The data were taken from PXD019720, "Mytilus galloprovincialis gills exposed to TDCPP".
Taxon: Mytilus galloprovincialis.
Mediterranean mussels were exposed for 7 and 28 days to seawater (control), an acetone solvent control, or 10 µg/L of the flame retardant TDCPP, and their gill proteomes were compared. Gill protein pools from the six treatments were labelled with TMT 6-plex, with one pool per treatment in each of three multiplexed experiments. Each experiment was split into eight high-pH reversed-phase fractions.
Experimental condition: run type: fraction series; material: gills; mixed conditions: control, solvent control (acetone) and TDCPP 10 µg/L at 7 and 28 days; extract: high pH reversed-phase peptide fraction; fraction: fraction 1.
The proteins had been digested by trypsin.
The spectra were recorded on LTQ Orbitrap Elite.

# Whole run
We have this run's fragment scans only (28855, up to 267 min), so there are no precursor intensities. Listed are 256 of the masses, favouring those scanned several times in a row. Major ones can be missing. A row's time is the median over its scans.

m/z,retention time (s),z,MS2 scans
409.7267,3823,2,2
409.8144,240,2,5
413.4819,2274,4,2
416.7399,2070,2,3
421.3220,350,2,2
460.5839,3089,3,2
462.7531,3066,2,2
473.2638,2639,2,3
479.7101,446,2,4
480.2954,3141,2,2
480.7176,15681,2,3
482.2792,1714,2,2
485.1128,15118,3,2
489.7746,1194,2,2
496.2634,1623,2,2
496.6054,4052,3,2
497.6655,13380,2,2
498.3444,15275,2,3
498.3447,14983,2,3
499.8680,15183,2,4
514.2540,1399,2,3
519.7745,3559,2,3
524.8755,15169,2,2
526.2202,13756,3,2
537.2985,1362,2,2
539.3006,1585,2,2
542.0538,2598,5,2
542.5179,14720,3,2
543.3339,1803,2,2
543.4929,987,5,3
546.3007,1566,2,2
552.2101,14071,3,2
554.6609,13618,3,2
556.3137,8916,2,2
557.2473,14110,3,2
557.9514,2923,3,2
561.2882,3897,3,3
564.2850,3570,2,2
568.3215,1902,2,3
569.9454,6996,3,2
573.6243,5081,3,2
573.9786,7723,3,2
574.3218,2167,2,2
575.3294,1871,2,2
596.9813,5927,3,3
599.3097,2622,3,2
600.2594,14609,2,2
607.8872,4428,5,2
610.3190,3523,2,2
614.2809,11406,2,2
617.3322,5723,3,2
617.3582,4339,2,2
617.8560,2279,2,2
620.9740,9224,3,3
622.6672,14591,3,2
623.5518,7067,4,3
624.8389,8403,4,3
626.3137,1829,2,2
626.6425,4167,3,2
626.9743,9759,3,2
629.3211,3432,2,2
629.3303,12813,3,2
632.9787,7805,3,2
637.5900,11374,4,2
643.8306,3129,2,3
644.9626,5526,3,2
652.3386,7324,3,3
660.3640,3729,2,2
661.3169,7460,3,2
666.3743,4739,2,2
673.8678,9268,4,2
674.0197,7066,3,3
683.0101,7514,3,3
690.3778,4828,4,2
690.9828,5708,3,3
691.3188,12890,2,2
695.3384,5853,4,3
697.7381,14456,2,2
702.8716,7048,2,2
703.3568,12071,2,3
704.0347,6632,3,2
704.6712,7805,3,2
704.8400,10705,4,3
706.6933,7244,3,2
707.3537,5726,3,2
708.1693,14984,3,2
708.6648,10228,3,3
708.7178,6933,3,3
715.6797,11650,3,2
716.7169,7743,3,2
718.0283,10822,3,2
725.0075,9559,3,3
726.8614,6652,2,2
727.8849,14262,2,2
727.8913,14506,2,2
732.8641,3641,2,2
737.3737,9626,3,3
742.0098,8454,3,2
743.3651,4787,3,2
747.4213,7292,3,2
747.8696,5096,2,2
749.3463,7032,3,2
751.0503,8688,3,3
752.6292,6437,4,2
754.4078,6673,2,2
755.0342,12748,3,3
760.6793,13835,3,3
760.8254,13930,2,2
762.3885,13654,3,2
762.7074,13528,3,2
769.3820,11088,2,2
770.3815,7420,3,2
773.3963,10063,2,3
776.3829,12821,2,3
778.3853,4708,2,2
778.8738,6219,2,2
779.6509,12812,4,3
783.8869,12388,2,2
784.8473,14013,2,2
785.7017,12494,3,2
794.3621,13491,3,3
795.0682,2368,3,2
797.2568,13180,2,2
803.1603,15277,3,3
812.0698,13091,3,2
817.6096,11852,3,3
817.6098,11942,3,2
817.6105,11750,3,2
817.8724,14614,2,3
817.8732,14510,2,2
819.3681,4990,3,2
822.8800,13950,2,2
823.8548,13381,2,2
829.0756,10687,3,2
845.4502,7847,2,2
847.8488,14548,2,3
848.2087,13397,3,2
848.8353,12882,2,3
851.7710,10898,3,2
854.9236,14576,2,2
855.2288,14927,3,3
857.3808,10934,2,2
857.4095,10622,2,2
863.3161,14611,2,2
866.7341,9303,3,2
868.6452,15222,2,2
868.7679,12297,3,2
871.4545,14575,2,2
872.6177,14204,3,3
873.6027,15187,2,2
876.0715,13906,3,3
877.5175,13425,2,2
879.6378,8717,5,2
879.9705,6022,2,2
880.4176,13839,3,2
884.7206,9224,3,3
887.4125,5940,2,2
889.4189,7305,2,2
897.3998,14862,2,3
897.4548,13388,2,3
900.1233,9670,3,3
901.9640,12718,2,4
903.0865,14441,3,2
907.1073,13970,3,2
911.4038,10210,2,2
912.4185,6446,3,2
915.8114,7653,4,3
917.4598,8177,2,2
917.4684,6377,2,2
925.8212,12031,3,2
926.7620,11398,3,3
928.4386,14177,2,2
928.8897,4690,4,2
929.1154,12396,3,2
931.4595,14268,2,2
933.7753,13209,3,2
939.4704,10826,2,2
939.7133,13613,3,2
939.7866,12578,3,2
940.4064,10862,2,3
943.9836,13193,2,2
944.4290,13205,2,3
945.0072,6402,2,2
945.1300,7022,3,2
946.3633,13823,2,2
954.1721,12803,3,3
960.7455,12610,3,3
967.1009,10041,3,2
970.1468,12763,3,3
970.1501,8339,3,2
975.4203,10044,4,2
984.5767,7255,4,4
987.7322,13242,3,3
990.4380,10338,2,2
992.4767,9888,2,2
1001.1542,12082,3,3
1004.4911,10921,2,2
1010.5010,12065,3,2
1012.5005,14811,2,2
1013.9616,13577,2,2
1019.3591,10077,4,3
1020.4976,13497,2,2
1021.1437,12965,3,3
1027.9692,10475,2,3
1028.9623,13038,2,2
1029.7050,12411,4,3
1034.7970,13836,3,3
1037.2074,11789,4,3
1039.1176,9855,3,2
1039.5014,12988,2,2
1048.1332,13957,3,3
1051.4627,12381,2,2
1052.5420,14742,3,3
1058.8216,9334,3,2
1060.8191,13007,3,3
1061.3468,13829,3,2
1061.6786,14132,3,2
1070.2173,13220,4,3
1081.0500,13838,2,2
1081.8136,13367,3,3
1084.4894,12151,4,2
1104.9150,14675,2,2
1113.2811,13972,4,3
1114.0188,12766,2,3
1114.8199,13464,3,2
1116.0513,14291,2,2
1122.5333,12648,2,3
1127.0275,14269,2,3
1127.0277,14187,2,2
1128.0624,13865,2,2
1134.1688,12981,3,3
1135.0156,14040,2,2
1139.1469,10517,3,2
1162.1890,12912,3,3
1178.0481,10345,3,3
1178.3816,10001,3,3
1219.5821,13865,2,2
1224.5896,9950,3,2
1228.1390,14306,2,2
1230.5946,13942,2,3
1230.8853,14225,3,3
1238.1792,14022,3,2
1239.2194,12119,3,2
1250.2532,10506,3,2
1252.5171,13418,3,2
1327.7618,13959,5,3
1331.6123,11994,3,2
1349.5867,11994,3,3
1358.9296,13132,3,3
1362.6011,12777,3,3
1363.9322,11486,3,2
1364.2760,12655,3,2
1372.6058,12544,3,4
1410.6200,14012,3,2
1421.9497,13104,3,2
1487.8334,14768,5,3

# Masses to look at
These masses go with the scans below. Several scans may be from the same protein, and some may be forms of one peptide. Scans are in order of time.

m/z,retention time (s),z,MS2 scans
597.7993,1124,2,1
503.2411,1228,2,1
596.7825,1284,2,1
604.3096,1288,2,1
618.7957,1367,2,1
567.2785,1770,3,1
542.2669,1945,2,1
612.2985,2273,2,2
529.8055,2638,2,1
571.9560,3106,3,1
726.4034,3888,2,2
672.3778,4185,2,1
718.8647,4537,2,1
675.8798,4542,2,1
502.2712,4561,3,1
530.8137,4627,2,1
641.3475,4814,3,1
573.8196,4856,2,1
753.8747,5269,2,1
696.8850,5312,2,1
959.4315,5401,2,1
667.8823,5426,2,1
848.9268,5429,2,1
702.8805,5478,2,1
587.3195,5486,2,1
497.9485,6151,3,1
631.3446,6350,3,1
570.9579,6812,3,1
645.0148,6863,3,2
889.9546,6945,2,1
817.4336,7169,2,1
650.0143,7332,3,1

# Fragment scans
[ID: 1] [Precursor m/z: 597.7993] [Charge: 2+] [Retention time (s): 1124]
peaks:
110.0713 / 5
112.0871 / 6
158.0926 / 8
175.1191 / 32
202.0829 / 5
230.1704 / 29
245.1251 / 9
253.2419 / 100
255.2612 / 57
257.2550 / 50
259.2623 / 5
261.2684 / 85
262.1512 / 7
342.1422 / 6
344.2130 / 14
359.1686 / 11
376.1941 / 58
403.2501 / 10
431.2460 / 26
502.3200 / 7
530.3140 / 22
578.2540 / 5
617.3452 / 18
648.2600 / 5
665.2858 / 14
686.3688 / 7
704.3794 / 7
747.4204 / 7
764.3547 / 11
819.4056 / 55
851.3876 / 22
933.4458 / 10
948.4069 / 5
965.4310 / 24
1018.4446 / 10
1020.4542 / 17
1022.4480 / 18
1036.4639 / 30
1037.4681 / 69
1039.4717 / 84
Fragment ions: y1 175.1191, y2 262.1512, y3 376.1941, y5 578.2540, y6 665.2858, y7 764.3547, y8 851.3876, b1 344.2130, b2 431.2460, b3 530.3140, b4 617.3452, b5 704.3794, b6 819.4056, b7 933.4458, y1-NH3 158.0926, y2-NH3 245.1251, y3-NH3 359.1686, y6-NH3 648.2600, b5-H2O 686.3688, a2 403.2501, a3 502.3200, Imm-R-NH3 112.0871, whole tag 230.1704
Peptide candidates:
#1 [TMT6plex]-NSVSSDNSR - very high, 99%

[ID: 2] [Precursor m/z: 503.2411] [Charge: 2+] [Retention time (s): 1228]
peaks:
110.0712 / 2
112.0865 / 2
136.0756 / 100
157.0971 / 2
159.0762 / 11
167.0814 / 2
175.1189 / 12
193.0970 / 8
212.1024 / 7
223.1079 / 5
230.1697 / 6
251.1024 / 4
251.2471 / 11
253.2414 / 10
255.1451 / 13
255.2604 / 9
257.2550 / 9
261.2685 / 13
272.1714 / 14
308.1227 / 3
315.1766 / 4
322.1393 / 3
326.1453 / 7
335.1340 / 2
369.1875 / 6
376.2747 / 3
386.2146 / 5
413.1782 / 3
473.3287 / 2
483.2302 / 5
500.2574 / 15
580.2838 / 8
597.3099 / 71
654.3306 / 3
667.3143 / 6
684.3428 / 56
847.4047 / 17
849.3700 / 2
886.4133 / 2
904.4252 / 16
Fragment ions: y1 175.1189, y2 272.1714, y3 386.2146, y4 500.2574, y5 597.3099, y6 684.3428, y7 847.4047, y8 904.4252, b2 159.0762, b3 322.1393, y2-NH3 255.1451, y3-NH3 369.1875, y4-NH3 483.2302, y5-NH3 580.2838, y6-NH3 667.3143, y8-H2O 886.4133, internal-PN 212.1024, internal-YS-CO 223.1079, internal-YS 251.1024, internal-GYS 308.1227, internal-PNN 326.1453, internal-SPNN 413.1782, Imm-R-NH3 112.0865, Imm-Y 136.0756
Peptide candidates:
#1 TGYSPNNPR - very high, 99%

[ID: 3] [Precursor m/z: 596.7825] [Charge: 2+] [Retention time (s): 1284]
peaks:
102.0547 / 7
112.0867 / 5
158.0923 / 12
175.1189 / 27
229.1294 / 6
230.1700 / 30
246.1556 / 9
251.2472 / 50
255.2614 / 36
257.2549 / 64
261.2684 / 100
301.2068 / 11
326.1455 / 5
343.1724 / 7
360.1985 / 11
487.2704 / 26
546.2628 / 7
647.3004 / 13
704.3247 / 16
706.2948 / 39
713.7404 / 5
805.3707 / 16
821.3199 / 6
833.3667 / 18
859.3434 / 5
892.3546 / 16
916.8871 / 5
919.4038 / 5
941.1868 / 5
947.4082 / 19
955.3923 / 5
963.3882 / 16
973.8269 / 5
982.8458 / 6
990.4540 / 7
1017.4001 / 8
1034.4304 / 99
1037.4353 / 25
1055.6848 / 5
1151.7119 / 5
Fragment ions: y1 175.1189, y2 246.1556, y3 360.1985, y5 546.2628, y6 706.2948, y7 821.3199, y8 892.3546, b1 301.2068, b3 487.2704, b4 647.3004, b5 704.3247, b6 833.3667, b7 947.4082, y1-NH3 158.0923, y2-NH3 229.1294, y3-NH3 343.1724, a6 805.3707, Imm-E 102.0547, Imm-R-NH3 112.0867, whole tag 230.1700
Peptide candidates:
#1 [TMT6plex]-AADC[Carbamidomethyl]GENAR - very high, 99%

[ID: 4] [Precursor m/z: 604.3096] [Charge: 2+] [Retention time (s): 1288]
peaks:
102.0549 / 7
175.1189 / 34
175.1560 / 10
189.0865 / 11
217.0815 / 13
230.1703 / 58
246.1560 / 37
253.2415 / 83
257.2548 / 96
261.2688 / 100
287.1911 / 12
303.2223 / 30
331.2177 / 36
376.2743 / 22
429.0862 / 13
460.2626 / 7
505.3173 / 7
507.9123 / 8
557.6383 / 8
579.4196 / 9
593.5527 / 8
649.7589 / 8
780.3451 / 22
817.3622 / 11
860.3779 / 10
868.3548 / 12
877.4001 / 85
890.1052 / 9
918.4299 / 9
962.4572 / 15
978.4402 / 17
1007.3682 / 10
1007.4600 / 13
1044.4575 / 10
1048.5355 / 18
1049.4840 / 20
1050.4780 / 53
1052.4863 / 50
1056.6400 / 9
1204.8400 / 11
Fragment ions: none made
Peptide candidates: unidentified

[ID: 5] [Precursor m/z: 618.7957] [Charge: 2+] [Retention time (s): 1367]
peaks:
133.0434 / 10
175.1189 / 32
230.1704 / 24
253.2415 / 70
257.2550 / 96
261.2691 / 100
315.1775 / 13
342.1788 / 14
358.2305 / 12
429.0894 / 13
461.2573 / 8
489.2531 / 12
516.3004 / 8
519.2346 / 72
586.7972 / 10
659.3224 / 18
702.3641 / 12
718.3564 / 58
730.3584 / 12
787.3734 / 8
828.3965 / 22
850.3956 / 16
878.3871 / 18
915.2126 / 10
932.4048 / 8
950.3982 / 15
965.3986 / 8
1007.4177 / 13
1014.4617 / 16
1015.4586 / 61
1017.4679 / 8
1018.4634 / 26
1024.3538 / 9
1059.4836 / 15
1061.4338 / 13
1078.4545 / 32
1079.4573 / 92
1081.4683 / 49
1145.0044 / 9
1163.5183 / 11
Fragment ions: y1 175.1189, y4 519.2346, y9 950.3982, b2 358.2305, b4 516.3004, b6 718.3564, b7 878.3871, y3-NH3 342.1788, a7 850.3956, Imm-C(cam) 133.0434, whole tag 230.1704
Peptide candidates:
#1 [TMT6plex]-GAGTSDC[Carbamidomethyl]PSR - very high, 99%

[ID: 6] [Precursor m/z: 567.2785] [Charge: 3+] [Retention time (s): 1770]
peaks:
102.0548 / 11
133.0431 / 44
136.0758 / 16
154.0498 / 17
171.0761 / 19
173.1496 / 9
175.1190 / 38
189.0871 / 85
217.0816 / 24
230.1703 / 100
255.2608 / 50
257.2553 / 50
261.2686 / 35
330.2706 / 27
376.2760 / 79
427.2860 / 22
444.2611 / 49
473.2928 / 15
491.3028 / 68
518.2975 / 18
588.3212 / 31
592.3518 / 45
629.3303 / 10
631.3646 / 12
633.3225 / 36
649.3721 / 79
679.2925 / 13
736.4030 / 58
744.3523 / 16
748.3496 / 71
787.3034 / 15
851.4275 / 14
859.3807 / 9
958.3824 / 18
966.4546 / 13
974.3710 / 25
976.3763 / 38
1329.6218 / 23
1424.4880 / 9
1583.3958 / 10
Fragment ions: y1 376.2760, y3 592.3518, y5 736.4030, y6 851.4275, Imm-E 102.0548, whole tag 230.1703
Peptide candidates:
#1 [TMT6plex]-EEEMTN[Deamidated]GSDTK[TMT6plex] - very low, 25%

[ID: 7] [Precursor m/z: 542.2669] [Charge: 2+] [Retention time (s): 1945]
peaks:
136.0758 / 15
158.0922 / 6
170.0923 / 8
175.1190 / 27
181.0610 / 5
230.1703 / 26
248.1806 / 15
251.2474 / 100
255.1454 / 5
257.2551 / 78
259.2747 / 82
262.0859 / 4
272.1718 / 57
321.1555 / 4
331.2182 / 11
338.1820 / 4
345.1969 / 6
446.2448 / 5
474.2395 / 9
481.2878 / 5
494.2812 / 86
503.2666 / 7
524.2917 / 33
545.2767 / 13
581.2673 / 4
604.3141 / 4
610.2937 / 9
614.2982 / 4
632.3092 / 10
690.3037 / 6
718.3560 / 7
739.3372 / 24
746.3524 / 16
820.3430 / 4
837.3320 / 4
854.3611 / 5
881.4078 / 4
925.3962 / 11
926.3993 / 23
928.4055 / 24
Fragment ions: y1 175.1190, y2 338.1820, y5 610.2937, y6 739.3372, b1 345.1969, b2 474.2395, b3 545.2767, b4 632.3092, b5 746.3524, y1-NH3 158.0922, y2-NH3 321.1555, b4-H2O 614.2982, a2 446.2448, a4 604.3141, a5 718.3560, Imm-Y 136.0758, whole tag 230.1703
Peptide candidates:
#1 [TMT6plex]-DEASNYR - very high, 99%

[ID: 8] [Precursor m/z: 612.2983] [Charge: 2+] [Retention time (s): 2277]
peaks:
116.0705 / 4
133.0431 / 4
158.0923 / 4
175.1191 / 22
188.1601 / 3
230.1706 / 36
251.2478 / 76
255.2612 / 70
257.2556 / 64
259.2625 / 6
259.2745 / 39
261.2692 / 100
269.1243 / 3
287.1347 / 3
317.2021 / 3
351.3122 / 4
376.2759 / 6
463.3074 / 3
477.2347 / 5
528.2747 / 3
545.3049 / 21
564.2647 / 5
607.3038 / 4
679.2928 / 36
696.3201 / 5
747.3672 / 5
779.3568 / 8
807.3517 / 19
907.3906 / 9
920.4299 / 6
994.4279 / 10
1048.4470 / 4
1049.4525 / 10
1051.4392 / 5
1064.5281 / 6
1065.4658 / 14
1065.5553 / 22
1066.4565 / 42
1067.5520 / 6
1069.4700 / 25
Fragment ions: y1 175.1191, y4 545.3049, y6 747.3672, y7 907.3906, b1 317.2021, b2 477.2347, b3 564.2647, b4 679.2928, b5 807.3517, b6 920.4299, y1-NH3 158.0923, y2-NH3 287.1347, y4-NH3 528.2747, a5 779.3568, Imm-C(cam) 133.0431, whole tag 230.1706
Peptide candidates:
#1 [TMT6plex]-SC[Carbamidomethyl]SDQLER - very high, 99%

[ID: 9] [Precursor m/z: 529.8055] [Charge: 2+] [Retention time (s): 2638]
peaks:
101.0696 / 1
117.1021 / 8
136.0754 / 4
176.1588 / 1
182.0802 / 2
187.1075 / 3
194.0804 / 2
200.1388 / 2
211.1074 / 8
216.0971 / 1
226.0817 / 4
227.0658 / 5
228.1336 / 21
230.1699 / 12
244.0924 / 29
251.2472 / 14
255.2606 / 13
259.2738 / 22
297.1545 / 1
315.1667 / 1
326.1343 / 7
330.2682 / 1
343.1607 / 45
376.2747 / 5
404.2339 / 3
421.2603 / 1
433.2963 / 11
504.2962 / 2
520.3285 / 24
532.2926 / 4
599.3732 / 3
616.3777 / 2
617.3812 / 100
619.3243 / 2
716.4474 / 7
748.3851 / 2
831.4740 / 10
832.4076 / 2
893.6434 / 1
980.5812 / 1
Fragment ions: y1 376.2747, y2 433.2963, y3 520.3285, y4 617.3812, y5 716.4474, y6 831.4740, b2 228.1336, b3 343.1607, y4-H2O 599.3732, b2-NH3 211.1074, b3-NH3 326.1343, a2 200.1388, a3 315.1667, internal-QD-CO 216.0971, internal-QD 244.0924, Imm-Q 101.0696, whole tag 230.1699
Peptide candidates:
#1 VQDVPSGK[TMT6plex] - very high, 99%

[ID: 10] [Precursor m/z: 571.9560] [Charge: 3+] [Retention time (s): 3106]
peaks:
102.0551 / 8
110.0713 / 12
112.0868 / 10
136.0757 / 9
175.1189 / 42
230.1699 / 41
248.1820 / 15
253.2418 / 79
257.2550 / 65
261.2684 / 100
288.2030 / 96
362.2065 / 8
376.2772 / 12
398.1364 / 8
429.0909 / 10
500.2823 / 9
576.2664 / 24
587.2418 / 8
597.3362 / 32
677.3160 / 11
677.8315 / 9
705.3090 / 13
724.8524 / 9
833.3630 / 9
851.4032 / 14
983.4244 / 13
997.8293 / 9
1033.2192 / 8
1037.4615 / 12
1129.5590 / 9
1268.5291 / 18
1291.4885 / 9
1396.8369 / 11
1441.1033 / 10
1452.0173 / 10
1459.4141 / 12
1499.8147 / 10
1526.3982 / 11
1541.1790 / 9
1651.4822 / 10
Fragment ions: y1 175.1189, y2 288.2030, y4 500.2823, y5 597.3362, b3 576.2664, b4 705.3090, b5 833.3630, a1 362.2065, a4 677.3160, Imm-E 102.0551, Imm-R-NH3 112.0868, whole tag 230.1699
Peptide candidates:
#1 [TMT6plex]-C[Carbamidomethyl]ADEQQRPPDLR - very high, 99%

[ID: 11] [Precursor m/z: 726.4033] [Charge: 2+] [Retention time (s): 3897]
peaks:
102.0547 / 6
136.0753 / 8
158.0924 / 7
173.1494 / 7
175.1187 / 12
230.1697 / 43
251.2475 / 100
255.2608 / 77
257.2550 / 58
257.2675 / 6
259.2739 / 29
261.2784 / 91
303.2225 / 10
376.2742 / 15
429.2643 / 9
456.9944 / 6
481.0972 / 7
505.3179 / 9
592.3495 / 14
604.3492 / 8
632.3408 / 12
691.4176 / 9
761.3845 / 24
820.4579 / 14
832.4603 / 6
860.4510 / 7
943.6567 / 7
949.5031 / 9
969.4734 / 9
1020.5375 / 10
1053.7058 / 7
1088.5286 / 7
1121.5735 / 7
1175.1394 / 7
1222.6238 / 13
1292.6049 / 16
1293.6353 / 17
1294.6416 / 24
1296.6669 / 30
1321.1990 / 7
Fragment ions: y1 376.2742, y2 505.3179, y3 592.3495, y4 691.4176, y5 820.4579, y6 949.5031, y7 1020.5375, y8 1121.5735, b4 632.3408, b5 761.3845, b6 860.4510, a1 303.2225, a4 604.3492, a6 832.4603, Imm-E 102.0547, whole tag 230.1697
Peptide candidates:
#1 [TMT6plex]-TTAEEVSEK[TMT6plex] - very high, 99%

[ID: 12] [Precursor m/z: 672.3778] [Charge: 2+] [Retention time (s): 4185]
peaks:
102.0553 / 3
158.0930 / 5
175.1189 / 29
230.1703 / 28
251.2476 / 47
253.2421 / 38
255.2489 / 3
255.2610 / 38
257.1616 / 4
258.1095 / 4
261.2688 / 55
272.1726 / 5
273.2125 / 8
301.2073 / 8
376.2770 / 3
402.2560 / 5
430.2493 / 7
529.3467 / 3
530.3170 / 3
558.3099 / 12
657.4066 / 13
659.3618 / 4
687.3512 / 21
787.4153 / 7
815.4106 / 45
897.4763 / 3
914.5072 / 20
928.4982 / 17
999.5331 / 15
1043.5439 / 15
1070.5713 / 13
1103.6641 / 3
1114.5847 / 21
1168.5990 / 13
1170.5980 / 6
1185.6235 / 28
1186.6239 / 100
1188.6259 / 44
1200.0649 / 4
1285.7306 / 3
Fragment ions: y1 175.1189, y5 529.3467, y6 657.4066, y8 914.5072, y9 1043.5439, b1 301.2073, b2 430.2493, b3 558.3099, b4 687.3512, b5 815.4106, b6 928.4982, b7 999.5331, b8 1070.5713, y1-NH3 158.0930, y2-NH3 257.1616, y8-NH3 897.4763, a1 273.2125, a2 402.2560, a3 530.3170, a4 659.3618, a5 787.4153, Imm-E 102.0553, whole tag 230.1703
Peptide candidates:
#1 [TMT6plex]-AEQEQLAAVR - very high, 99%

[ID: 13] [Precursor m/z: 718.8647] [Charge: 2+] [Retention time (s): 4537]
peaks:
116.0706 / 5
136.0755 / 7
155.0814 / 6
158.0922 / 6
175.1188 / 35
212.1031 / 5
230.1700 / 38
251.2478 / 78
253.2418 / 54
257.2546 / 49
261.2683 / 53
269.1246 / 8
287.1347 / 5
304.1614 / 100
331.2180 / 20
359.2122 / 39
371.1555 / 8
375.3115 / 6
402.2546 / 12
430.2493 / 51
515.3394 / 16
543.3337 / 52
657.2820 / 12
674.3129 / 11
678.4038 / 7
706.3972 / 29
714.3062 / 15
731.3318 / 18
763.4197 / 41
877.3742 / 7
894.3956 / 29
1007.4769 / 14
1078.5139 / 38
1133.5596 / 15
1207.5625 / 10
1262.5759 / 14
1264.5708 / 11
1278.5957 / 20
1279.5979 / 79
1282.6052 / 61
Fragment ions: y1 175.1188, y2 304.1614, y6 674.3129, y7 731.3318, y8 894.3956, y9 1007.4769, y10 1078.5139, b1 359.2122, b2 430.2493, b3 543.3337, b4 706.3972, b5 763.4197, b9 1133.5596, y1-NH3 158.0922, y2-NH3 287.1347, y6-NH3 657.2820, y7-NH3 714.3062, y8-NH3 877.3742, a1 331.2180, a2 402.2546, a3 515.3394, a4 678.4038, internal-GP 155.0814, internal-GPG 212.1031, internal-PGTD 371.1555, Imm-Y 136.0755, whole tag 230.1700
Peptide candidates:
#1 [TMT6plex]-EAIYGPGTDER - very high, 99%

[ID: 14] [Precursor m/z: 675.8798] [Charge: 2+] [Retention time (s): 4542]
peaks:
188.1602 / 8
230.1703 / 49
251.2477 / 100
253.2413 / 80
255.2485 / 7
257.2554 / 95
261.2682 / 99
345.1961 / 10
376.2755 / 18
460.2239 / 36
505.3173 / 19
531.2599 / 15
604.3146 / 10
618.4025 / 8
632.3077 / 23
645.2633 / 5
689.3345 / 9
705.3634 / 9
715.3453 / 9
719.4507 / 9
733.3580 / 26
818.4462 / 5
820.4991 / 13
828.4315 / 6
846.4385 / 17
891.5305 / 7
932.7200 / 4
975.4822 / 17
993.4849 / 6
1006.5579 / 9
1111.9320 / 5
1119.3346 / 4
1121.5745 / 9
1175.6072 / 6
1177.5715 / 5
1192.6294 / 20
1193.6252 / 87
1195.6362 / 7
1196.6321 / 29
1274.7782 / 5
Fragment ions: y1 376.2755, y2 505.3173, y3 618.4025, y4 719.4507, y5 820.4991, y6 891.5305, y7 1006.5579, b1 345.1961, b2 460.2239, b3 531.2599, b4 632.3077, b5 733.3580, b6 846.4385, b7 975.4822, b5-H2O 715.3453, b6-H2O 828.4315, a4 604.3146, a5 705.3634, a6 818.4462, whole tag 230.1703
Peptide candidates:
#1 [TMT6plex]-DDATTIEK[TMT6plex] - very high, 99%

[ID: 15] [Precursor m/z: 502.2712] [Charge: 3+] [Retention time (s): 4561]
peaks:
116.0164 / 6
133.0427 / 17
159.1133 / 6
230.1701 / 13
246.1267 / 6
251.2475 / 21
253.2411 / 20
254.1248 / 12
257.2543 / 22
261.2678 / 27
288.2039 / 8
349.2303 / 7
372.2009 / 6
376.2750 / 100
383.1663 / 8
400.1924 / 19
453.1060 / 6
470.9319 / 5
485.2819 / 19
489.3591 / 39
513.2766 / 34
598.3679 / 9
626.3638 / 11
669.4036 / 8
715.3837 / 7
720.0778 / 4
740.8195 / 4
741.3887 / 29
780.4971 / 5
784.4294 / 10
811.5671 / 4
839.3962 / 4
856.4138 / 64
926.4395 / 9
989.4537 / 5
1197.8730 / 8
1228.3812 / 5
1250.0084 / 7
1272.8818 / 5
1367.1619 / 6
Fragment ions: y1 376.2750, y2 489.3591, b3 400.1924, b4 513.2766, b5 626.3638, b6 741.3887, b7 856.4138, b2-NH3 254.1248, b3-NH3 383.1663, a3 372.2009, a4 485.2819, a5 598.3679, Imm-C(cam) 133.0427, whole tag 230.1701
Peptide candidates:
#1 NREILDDC[Carbamidomethyl]IK[TMT6plex] - very high, 99%

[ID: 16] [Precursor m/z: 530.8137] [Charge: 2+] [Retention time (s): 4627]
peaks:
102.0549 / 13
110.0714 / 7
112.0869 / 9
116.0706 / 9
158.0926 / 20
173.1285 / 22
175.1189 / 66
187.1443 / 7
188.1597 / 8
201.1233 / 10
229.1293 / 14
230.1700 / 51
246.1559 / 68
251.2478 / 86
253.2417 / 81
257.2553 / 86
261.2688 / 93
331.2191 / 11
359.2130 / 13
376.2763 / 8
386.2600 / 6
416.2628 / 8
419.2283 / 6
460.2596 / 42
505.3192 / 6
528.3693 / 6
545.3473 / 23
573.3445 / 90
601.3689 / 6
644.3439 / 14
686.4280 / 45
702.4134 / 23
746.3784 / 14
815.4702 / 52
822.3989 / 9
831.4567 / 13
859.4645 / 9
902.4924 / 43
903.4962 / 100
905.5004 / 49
Fragment ions: y1 175.1189, y2 246.1559, y5 601.3689, y6 702.4134, b1 359.2130, b2 460.2596, b3 573.3445, b4 686.4280, b5 815.4702, y1-NH3 158.0926, y2-NH3 229.1293, a1 331.2191, a3 545.3473, Imm-E 102.0549, Imm-R-NH3 112.0869, whole tag 230.1700
Peptide candidates:
#1 [TMT6plex]-ETLIEAR - very high, 99%

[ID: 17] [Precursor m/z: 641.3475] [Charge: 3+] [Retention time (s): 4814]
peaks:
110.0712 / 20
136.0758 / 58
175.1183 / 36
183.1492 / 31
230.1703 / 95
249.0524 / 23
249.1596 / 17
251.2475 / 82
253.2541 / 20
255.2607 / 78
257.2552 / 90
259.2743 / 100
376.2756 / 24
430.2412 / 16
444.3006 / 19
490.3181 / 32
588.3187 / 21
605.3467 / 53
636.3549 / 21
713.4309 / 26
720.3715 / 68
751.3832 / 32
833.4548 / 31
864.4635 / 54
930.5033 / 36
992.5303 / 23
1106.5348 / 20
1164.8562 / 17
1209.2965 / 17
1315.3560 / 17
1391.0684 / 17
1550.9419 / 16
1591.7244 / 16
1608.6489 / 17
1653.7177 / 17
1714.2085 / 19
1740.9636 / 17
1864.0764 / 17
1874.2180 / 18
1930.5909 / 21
Fragment ions: y1 376.2756, y2 490.3181, y3 605.3467, y4 720.3715, y5 833.4548, y6 930.5033, b5 864.4635, b6 992.5303, y3-NH3 588.3187, a2 249.1596, internal-YK[TMT6plex]D 636.3549, internal-YK[TMT6plex]DD 751.3832, Imm-Y 136.0758, whole tag 230.1703
Peptide candidates:
#1 LYK[TMT6plex]DDQPLDDNK[TMT6plex] - very high, 99%

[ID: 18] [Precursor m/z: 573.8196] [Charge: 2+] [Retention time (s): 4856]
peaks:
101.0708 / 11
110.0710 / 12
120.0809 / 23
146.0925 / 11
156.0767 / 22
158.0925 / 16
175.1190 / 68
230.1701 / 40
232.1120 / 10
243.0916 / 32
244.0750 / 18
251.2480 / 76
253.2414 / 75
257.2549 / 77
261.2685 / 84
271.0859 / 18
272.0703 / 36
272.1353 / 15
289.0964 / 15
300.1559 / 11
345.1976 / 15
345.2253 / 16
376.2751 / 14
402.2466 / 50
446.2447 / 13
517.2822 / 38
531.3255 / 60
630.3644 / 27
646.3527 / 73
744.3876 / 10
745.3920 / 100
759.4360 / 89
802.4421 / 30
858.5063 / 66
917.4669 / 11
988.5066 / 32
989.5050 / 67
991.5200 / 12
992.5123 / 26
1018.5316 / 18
Fragment ions: y1 175.1190, y3 402.2466, y7 802.4421, b1 345.1976, b2 446.2447, b3 517.2822, b4 630.3644, b5 745.3920, y1-NH3 158.0925, y2-NH3 272.1353, internal-ALD 300.1559, whole tag 230.1701
Peptide candidates:
#1 [TMT6plex]-DTALDLNR - very high, 99%

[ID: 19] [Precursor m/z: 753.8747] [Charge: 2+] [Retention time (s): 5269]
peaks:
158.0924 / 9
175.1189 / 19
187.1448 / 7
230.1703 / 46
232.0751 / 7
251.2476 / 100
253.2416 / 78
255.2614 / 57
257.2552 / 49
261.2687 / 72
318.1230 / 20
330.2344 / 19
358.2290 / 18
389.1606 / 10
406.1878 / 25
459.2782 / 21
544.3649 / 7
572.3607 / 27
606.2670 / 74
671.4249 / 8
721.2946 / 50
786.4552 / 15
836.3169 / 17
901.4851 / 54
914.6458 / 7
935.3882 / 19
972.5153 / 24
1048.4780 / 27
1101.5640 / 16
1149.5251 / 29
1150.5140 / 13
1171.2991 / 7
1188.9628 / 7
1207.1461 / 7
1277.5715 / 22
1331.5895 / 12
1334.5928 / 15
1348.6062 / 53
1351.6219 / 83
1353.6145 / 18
Fragment ions: y1 175.1189, y3 406.1878, y5 606.2670, y6 721.2946, y7 836.3169, y8 935.3882, y9 1048.4780, y10 1149.5251, b1 358.2290, b2 459.2782, b3 572.3607, b4 671.4249, b5 786.4552, b6 901.4851, b7 972.5153, b8 1101.5640, y1-NH3 158.0924, y2-NH3 318.1230, y3-NH3 389.1606, a1 330.2344, a3 544.3649, internal-AC[Carbamidomethyl] 232.0751, whole tag 230.1703
Peptide candidates:
#1 [TMT6plex]-QTLVDDAEAC[Carbamidomethyl]R - very high, 99%

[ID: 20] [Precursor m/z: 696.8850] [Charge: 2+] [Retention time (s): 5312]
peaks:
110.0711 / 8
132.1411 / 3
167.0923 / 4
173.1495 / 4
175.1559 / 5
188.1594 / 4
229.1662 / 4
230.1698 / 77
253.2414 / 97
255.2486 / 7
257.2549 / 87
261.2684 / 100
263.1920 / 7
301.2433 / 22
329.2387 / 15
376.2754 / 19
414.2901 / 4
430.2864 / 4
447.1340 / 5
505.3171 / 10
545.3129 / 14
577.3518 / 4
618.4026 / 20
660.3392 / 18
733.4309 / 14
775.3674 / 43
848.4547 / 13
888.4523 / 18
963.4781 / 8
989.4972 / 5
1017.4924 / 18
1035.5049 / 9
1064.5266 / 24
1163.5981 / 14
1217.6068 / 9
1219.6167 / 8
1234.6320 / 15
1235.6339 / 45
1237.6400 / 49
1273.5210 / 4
Fragment ions: y1 376.2754, y2 505.3171, y3 618.4026, y4 733.4309, y5 848.4547, y6 963.4781, y7 1064.5266, b1 329.2387, b2 430.2864, b3 545.3129, b4 660.3392, b5 775.3674, b6 888.4523, b7 1017.4924, a1 301.2433, a7 989.4972, internal-TDDD 447.1340, whole tag 230.1698
Peptide candidates:
#1 [TMT6plex]-VTDDDIEK[TMT6plex] - very high, 99%

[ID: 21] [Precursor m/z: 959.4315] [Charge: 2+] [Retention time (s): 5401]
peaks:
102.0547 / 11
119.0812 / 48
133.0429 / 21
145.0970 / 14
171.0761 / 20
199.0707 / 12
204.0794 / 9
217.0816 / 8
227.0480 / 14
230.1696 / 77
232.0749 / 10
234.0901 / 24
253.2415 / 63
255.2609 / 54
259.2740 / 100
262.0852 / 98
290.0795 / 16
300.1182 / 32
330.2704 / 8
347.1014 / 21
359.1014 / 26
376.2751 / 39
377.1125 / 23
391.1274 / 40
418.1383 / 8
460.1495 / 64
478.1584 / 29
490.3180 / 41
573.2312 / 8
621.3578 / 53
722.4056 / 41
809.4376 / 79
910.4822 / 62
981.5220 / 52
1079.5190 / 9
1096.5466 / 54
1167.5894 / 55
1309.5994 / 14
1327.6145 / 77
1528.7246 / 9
Fragment ions: y1 376.2751, y2 490.3180, y3 621.3578, y4 722.4056, y5 809.4376, y6 910.4822, y7 981.5220, y8 1096.5466, y9 1167.5894, y10 1327.6145, b2 262.0852, b3 391.1274, b4 478.1584, y8-NH3 1079.5190, y10-H2O 1309.5994, b4-H2O 460.1495, b5-H2O 573.2312, a2 234.0901, internal-ES-H2O 199.0707, internal-C[Carbamidomethyl]A-CO 204.0794, internal-ES 217.0816, internal-C[Carbamidomethyl]A 232.0749, internal-C[Carbamidomethyl]E 290.0795, internal-C[Carbamidomethyl]AD 347.1014, internal-C[Carbamidomethyl]ES-H2O 359.1014, internal-C[Carbamidomethyl]ES 377.1125, internal-C[Carbamidomethyl]ADA 418.1383, Imm-E 102.0547, Imm-C(cam) 133.0429, whole tag 230.1696
Peptide candidates:
#1 TC[Carbamidomethyl]ESIC[Carbamidomethyl]ADATSTMNK[TMT6plex] - very high, 99%

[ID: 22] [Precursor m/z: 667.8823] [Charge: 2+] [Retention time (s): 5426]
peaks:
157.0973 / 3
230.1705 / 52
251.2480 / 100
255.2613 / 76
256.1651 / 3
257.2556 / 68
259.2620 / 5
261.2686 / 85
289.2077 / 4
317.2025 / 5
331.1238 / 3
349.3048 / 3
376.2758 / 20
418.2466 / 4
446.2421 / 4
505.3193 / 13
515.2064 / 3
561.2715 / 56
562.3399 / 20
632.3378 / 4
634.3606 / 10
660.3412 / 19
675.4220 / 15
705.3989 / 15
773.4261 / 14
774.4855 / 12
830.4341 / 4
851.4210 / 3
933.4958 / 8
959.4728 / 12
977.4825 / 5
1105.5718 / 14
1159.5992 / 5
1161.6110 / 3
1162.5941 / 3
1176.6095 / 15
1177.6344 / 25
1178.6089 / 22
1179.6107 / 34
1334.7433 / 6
Fragment ions: y1 376.2758, y2 505.3193, y3 562.3399, y4 675.4220, y5 774.4855, b1 317.2025, b2 446.2421, b3 561.2715, b4 660.3412, b5 773.4261, b6 830.4341, a1 289.2077, a2 418.2466, whole tag 230.1705
Peptide candidates:
#1 [TMT6plex]-SEDVLGEK[TMT6plex] - very high, 99%

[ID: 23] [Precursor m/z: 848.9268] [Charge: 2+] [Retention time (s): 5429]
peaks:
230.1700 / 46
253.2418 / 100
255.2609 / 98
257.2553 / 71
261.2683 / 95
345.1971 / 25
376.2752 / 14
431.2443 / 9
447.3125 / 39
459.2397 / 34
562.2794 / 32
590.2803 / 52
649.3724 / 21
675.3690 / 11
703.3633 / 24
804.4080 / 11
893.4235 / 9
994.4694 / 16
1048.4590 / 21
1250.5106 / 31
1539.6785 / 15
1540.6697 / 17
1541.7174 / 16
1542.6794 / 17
Fragment ions: y1 376.2752, y2 447.3125, y4 649.3724, b1 345.1971, b2 459.2397, b3 590.2803, b4 703.3633, b5 804.4080, a2 431.2443, a3 562.2794, a4 675.3690, whole tag 230.1700
Peptide candidates:
#1 [TMT6plex]-DNMITEDSDAK[TMT6plex] - very high, 99%

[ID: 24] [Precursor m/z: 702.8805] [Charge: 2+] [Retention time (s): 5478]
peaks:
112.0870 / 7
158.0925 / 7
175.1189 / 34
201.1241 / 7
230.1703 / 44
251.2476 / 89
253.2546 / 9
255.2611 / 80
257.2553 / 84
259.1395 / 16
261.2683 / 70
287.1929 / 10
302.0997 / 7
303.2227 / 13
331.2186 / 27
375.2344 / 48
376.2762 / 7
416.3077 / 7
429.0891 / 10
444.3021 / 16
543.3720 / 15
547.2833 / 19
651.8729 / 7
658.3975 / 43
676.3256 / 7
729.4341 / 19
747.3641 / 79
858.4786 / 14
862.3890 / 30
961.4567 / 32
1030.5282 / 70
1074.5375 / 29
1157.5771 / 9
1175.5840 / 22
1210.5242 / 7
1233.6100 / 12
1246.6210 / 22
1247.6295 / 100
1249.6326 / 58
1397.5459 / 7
Fragment ions: y1 175.1189, y3 375.2344, y5 547.2833, y6 676.3256, y7 747.3641, y8 862.3890, y9 961.4567, y10 1074.5375, b1 331.2186, b2 444.3021, b3 543.3720, b4 658.3975, b5 729.4341, b6 858.4786, b8 1030.5282, y1-NH3 158.0925, y2-NH3 259.1395, a1 303.2227, a2 416.3077, internal-VT 201.1241, internal-EGD 302.0997, Imm-R-NH3 112.0870, whole tag 230.1703
Peptide candidates:
#1 [TMT6plex]-TIVDAEGDVTR - very high, 99%

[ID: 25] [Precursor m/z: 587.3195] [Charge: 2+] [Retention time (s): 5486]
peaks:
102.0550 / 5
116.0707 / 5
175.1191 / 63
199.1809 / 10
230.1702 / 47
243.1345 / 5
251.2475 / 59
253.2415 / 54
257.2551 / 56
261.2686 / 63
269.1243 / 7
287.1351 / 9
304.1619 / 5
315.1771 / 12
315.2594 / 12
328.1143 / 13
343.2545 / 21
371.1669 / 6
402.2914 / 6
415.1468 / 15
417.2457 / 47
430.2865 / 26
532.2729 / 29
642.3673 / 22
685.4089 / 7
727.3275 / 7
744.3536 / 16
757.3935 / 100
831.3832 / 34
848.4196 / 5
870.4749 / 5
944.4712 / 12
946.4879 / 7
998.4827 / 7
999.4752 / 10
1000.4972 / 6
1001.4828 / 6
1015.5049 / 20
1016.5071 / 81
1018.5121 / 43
Fragment ions: y1 175.1191, y2 304.1619, y3 417.2457, y4 532.2729, y6 744.3536, y7 831.3832, b1 343.2545, b2 430.2865, b4 642.3673, b5 757.3935, b6 870.4749, y2-NH3 287.1351, y6-NH3 727.3275, a1 315.2594, a2 402.2914, internal-IE 243.1345, internal-PDD 328.1143, internal-SPDD 415.1468, Imm-E 102.0550, whole tag 230.1702
Peptide candidates:
#1 [TMT6plex]-LSPDDIER - very high, 99%

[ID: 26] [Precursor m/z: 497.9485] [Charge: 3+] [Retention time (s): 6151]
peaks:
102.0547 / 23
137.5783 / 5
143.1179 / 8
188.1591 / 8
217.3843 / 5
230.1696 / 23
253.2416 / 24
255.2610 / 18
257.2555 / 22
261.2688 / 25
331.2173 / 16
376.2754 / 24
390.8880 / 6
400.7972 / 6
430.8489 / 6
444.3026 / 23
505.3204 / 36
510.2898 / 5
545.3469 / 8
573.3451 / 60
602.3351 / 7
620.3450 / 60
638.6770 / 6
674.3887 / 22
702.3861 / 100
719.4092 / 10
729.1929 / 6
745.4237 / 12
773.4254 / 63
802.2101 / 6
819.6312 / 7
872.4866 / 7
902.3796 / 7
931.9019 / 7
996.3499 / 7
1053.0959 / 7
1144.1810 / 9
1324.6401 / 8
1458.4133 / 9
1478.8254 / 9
Fragment ions: y1 376.2754, y2 505.3204, y3 620.3450, y4 719.4092, b1 331.2173, b2 444.3026, b3 573.3451, b4 702.3861, b5 773.4254, b6 872.4866, y3-H2O 602.3351, a3 545.3469, a4 674.3887, a5 745.4237, Imm-E 102.0547, whole tag 230.1696
Peptide candidates:
#1 [TMT6plex]-TIEEAVDEK[TMT6plex] - very high, 99%

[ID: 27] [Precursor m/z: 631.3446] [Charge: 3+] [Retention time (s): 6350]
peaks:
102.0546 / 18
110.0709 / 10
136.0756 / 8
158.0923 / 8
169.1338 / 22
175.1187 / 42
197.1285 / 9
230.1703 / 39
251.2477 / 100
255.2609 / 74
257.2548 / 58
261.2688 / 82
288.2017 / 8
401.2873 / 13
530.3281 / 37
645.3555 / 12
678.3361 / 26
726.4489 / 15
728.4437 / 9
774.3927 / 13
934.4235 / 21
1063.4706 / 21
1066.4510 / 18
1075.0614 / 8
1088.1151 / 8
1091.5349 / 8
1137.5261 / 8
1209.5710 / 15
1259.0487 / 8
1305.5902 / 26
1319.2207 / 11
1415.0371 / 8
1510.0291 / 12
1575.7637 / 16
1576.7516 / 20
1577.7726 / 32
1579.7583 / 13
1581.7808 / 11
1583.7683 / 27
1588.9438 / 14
Fragment ions: y1 175.1187, y2 288.2017, y3 401.2873, y4 530.3281, y5 645.3555, y6 774.3927, y7 934.4235, y8 1063.4706, y10 1305.5902, y1-NH3 158.0923, Imm-E 102.0546, whole tag 230.1703
Peptide candidates:
#1 [TMT6plex]-K[TMT6plex]LEEC[Carbamidomethyl]EDEILR - very high, 99%

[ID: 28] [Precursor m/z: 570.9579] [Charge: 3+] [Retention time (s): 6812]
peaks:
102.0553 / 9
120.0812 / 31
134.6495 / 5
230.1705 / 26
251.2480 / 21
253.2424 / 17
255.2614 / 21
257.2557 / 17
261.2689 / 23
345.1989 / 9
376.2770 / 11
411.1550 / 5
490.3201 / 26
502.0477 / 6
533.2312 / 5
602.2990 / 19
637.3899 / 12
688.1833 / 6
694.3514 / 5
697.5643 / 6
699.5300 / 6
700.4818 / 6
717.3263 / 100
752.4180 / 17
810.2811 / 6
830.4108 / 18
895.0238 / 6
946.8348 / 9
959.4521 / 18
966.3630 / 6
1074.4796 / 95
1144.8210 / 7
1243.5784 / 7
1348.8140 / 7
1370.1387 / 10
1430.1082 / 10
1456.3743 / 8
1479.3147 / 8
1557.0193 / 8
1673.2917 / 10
Fragment ions: y1 376.2770, y2 490.3201, y3 637.3899, y4 752.4180, b1 345.1989, b3 602.2990, b4 717.3263, b5 830.4108, b6 959.4521, b7 1074.4796, Imm-E 102.0553, Imm-F 120.0812, whole tag 230.1705
Peptide candidates:
#1 [TMT6plex]-DQEDLEDFNK[TMT6plex] - very high, 99%

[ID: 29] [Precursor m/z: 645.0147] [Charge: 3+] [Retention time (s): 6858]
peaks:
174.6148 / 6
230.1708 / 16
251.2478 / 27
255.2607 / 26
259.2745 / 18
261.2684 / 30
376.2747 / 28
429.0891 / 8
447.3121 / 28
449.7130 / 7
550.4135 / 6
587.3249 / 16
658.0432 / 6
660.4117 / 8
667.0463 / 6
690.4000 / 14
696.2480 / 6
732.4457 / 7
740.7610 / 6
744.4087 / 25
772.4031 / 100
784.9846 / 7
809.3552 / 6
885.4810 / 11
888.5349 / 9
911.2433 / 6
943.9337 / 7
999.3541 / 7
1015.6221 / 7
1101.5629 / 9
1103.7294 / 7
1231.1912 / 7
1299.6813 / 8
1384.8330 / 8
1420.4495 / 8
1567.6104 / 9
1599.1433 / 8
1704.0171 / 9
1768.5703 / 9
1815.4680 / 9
Fragment ions: y1 376.2747, y2 447.3121, y4 690.4000, b3 587.3249, b5 772.4031, b6 885.4810, b8 1101.5629, y5-NH3 744.4087, whole tag 230.1708
Peptide candidates:
#1 [TMT6plex]-ELDGQITDAANEAK[TMT6plex] - very high, 99%

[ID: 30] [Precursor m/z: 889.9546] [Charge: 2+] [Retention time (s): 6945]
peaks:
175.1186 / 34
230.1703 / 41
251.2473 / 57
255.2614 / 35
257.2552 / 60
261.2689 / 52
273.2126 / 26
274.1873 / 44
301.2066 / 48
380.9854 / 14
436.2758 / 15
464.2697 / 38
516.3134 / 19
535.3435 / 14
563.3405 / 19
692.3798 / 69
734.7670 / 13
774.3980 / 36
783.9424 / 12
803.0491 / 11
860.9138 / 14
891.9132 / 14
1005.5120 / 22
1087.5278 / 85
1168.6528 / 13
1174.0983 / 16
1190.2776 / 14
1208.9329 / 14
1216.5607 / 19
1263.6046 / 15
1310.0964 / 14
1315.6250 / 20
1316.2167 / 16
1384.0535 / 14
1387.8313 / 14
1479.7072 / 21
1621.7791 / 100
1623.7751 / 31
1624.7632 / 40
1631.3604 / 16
Fragment ions: y1 175.1186, y2 274.1873, y4 516.3134, y6 774.3980, y9 1087.5278, y10 1216.5607, y11 1315.6250, b1 301.2066, b2 464.2697, b3 563.3405, b4 692.3798, b7 1005.5120, a1 273.2126, a2 436.2758, a3 535.3435, whole tag 230.1703
Peptide candidates:
#1 [TMT6plex]-AYVEPTDEELEVR - very high, 99%

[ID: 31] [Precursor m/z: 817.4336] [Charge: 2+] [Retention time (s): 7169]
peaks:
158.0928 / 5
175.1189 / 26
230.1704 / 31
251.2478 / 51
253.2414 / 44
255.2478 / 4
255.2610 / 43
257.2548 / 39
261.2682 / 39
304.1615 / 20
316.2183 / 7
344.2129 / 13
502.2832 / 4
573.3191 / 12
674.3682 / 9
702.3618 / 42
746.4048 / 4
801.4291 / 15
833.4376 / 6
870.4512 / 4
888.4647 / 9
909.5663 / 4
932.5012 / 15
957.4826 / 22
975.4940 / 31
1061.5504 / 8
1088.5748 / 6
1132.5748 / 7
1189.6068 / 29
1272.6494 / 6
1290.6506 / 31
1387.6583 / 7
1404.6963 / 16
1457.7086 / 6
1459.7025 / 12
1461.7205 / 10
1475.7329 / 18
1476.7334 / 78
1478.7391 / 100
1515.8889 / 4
Fragment ions: y1 175.1189, y2 304.1615, y6 746.4048, y7 833.4376, y8 932.5012, y9 1061.5504, y10 1132.5748, y11 1189.6068, y12 1290.6506, b1 344.2129, b3 502.2832, b4 573.3191, b5 702.3618, b6 801.4291, b7 888.4647, b8 975.4940, b9 1088.5748, y1-NH3 158.0928, y12-H2O 1272.6494, b7-H2O 870.4512, b8-H2O 957.4826, a1 316.2183, a5 674.3682, whole tag 230.1704
Peptide candidates:
#1 [TMT6plex]-NTGAEVSSILEER - very high, 99%

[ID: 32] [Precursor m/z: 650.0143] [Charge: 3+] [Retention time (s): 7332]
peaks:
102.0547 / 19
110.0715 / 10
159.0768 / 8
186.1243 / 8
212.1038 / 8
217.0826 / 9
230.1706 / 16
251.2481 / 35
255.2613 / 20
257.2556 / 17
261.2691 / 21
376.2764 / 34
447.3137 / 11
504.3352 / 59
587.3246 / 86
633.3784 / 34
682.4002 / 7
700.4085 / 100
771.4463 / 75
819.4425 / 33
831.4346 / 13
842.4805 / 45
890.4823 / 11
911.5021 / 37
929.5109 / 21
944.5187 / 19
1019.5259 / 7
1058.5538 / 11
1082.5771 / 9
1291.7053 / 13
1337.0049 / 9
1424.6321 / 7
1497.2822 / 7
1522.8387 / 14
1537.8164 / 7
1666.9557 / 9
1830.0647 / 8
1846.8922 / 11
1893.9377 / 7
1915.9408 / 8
Fragment ions: y1 376.2764, y2 447.3137, y3 504.3352, y4 633.3784, y6 819.4425, y7 890.4823, y8 1019.5259, b3 587.3246, b4 700.4085, b5 771.4463, b6 842.4805, b7 929.5109, b8 1058.5538, b4-H2O 682.4002, b7-H2O 911.5021, internal-AS 159.0768, internal-SE 217.0826, Imm-E 102.0547, whole tag 230.1706
Peptide candidates:
#1 [TMT6plex]-DLELAASEAGEEGAK[TMT6plex] - very high, 99%

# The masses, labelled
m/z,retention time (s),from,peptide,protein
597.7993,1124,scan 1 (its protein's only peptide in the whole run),[TMT6plex]-NSVSSDNSR,Uncharacterized protein (A0A3L5TSG4) (rests on one peptide)
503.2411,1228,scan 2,TGYSPNNPR,NAD(P)H oxidase (H2O2-forming) (A0A8B6GX76)
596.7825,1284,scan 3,[TMT6plex]-AADC[Carbamidomethyl]GENAR,Uncharacterized protein (A0A8B6D441)
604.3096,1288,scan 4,not assigned,-
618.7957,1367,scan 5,[TMT6plex]-GAGTSDC[Carbamidomethyl]PSR,NAD(P)H oxidase (H2O2-forming) (A0A8B6GX76)
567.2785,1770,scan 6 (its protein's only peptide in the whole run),[TMT6plex]-EEEMTN[Deamidated]GSDTK[TMT6plex] (only a guess),"Mitochondria-eating protein C-terminal domain-containing protein (A0A8B6DQT5), if the peptide is right (rests on one peptide)"
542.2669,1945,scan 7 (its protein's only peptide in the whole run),[TMT6plex]-DEASNYR,Proteasome subunit alpha type (A0A8B6CYK1) (rests on one peptide)
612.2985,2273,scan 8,[TMT6plex]-SC[Carbamidomethyl]SDQLER,OTU domain-containing protein (A0A8B6BU82)
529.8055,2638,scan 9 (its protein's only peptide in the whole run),VQDVPSGK[TMT6plex],"Peroxiredoxin 6, 1-Cys peroxiredoxin (A0A8B6FA66) (rests on one peptide)"
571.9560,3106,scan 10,[TMT6plex]-C[Carbamidomethyl]ADEQQRPPDLR,RRM domain-containing protein (A0A8B6EXY4)
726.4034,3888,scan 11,[TMT6plex]-TTAEEVSEK[TMT6plex],"Dynein heavy chain, axonemal (A0A8B6FT09)"
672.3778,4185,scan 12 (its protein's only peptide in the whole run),[TMT6plex]-AEQEQLAAVR,TIR domain-containing protein (A0A8B6GDI4) (rests on one peptide)
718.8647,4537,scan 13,[TMT6plex]-EAIYGPGTDER,Annexin (A0A8B6D3G0)
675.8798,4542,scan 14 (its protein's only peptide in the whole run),[TMT6plex]-DDATTIEK[TMT6plex],Cell division control protein 42 (A0A8B6BFM8) (rests on one peptide)
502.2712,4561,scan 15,NREILDDC[Carbamidomethyl]IK[TMT6plex],Programmed cell death 6-interacting protein (A0A8B6D9E3)
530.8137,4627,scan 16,[TMT6plex]-ETLIEAR,Poly [ADP-ribose] polymerase (A0A8B6CYA7)
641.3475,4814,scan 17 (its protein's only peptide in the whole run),LYK[TMT6plex]DDQPLDDNK[TMT6plex],Elongin-B (A0A8B6FP56) (rests on one peptide)
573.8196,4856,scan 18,[TMT6plex]-DTALDLNR,Poly [ADP-ribose] polymerase (A0A8B6CYA7)
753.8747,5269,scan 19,[TMT6plex]-QTLVDDAEAC[Carbamidomethyl]R,"Dynein heavy chain, axonemal (A0A8B6FT09)"
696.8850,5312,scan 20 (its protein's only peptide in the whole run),[TMT6plex]-VTDDDIEK[TMT6plex],Charged multivesicular body protein 2B (A0A8B6FD85) (rests on one peptide)
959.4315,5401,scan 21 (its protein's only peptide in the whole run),TC[Carbamidomethyl]ESIC[Carbamidomethyl]ADATSTMNK[TMT6plex],Secreted protein (A0A8B6EPU2) (rests on one peptide)
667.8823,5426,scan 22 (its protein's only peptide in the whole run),[TMT6plex]-SEDVLGEK[TMT6plex],MICOS complex subunit MIC10 (A0A8B6F700) (rests on one peptide)
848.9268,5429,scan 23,[TMT6plex]-DNMITEDSDAK[TMT6plex],ATP synthase subunit alpha (A0A8B6CRC1)
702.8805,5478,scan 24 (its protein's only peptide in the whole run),[TMT6plex]-TIVDAEGDVTR,Aldehyde dehydrogenase domain-containing protein (A0A8B6EUV2) (rests on one peptide)
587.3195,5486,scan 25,[TMT6plex]-LSPDDIER,Endoplasmic reticulum chaperone BIP (A0A8B6DZ82)
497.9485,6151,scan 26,[TMT6plex]-TIEEAVDEK[TMT6plex],Endoplasmic reticulum chaperone BIP (A0A8B6DZ82)
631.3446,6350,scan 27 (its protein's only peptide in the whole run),[TMT6plex]-K[TMT6plex]LEEC[Carbamidomethyl]EDEILR,Dynein axonemal heavy chain 2 (A0A8B6HAM2) (rests on one peptide)
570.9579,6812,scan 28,[TMT6plex]-DQEDLEDFNK[TMT6plex],Reticulocalbin-3 (A0A8B6F3F2)
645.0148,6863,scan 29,[TMT6plex]-ELDGQITDAANEAK[TMT6plex],"Dynein heavy chain, axonemal (A0A8B6FT09)"
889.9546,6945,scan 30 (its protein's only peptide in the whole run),[TMT6plex]-AYVEPTDEELEVR,AP-3 complex subunit delta (A0A8B6GT04) (rests on one peptide)
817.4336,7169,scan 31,[TMT6plex]-NTGAEVSSILEER,ATP synthase subunit alpha (A0A8B6CRC1)
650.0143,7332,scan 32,[TMT6plex]-DLELAASEAGEEGAK[TMT6plex],"Dynein heavy chain, axonemal (A0A8B6FT09)"

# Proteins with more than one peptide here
- Scans 2 and 5: 2 peptides of NAD(P)H oxidase (H2O2-forming) (MGAL_10B090349, A0A8B6GX76). These scans cover residues 150-158 and 367-376 of its 1571 residues.
- Scans 11, 19, 29 and 32: 4 peptides of Dynein heavy chain, axonemal (MGAL_10B085544, A0A8B6FT09). These scans cover residues 389-402, 1089-1103, 3482-3492 and 3799-3807 of its 4635 residues.
- Scans 16 and 18: 2 peptides of Poly [ADP-ribose] polymerase (MGAL_10B032600, A0A8B6CYA7). These scans cover residues 1090-1097 and 1658-1664 of its 1988 residues.
- Scans 23 and 31: 2 peptides of ATP synthase subunit alpha (MGAL_10B056553, A0A8B6CRC1). These scans cover residues 44-56 and 527-537 of its 551 residues.
- Scans 25 and 26: 2 peptides of Endoplasmic reticulum chaperone BIP (MGAL_10B043700, A0A8B6DZ82). These scans cover residues 583-590 and 643-651 of its 712 residues.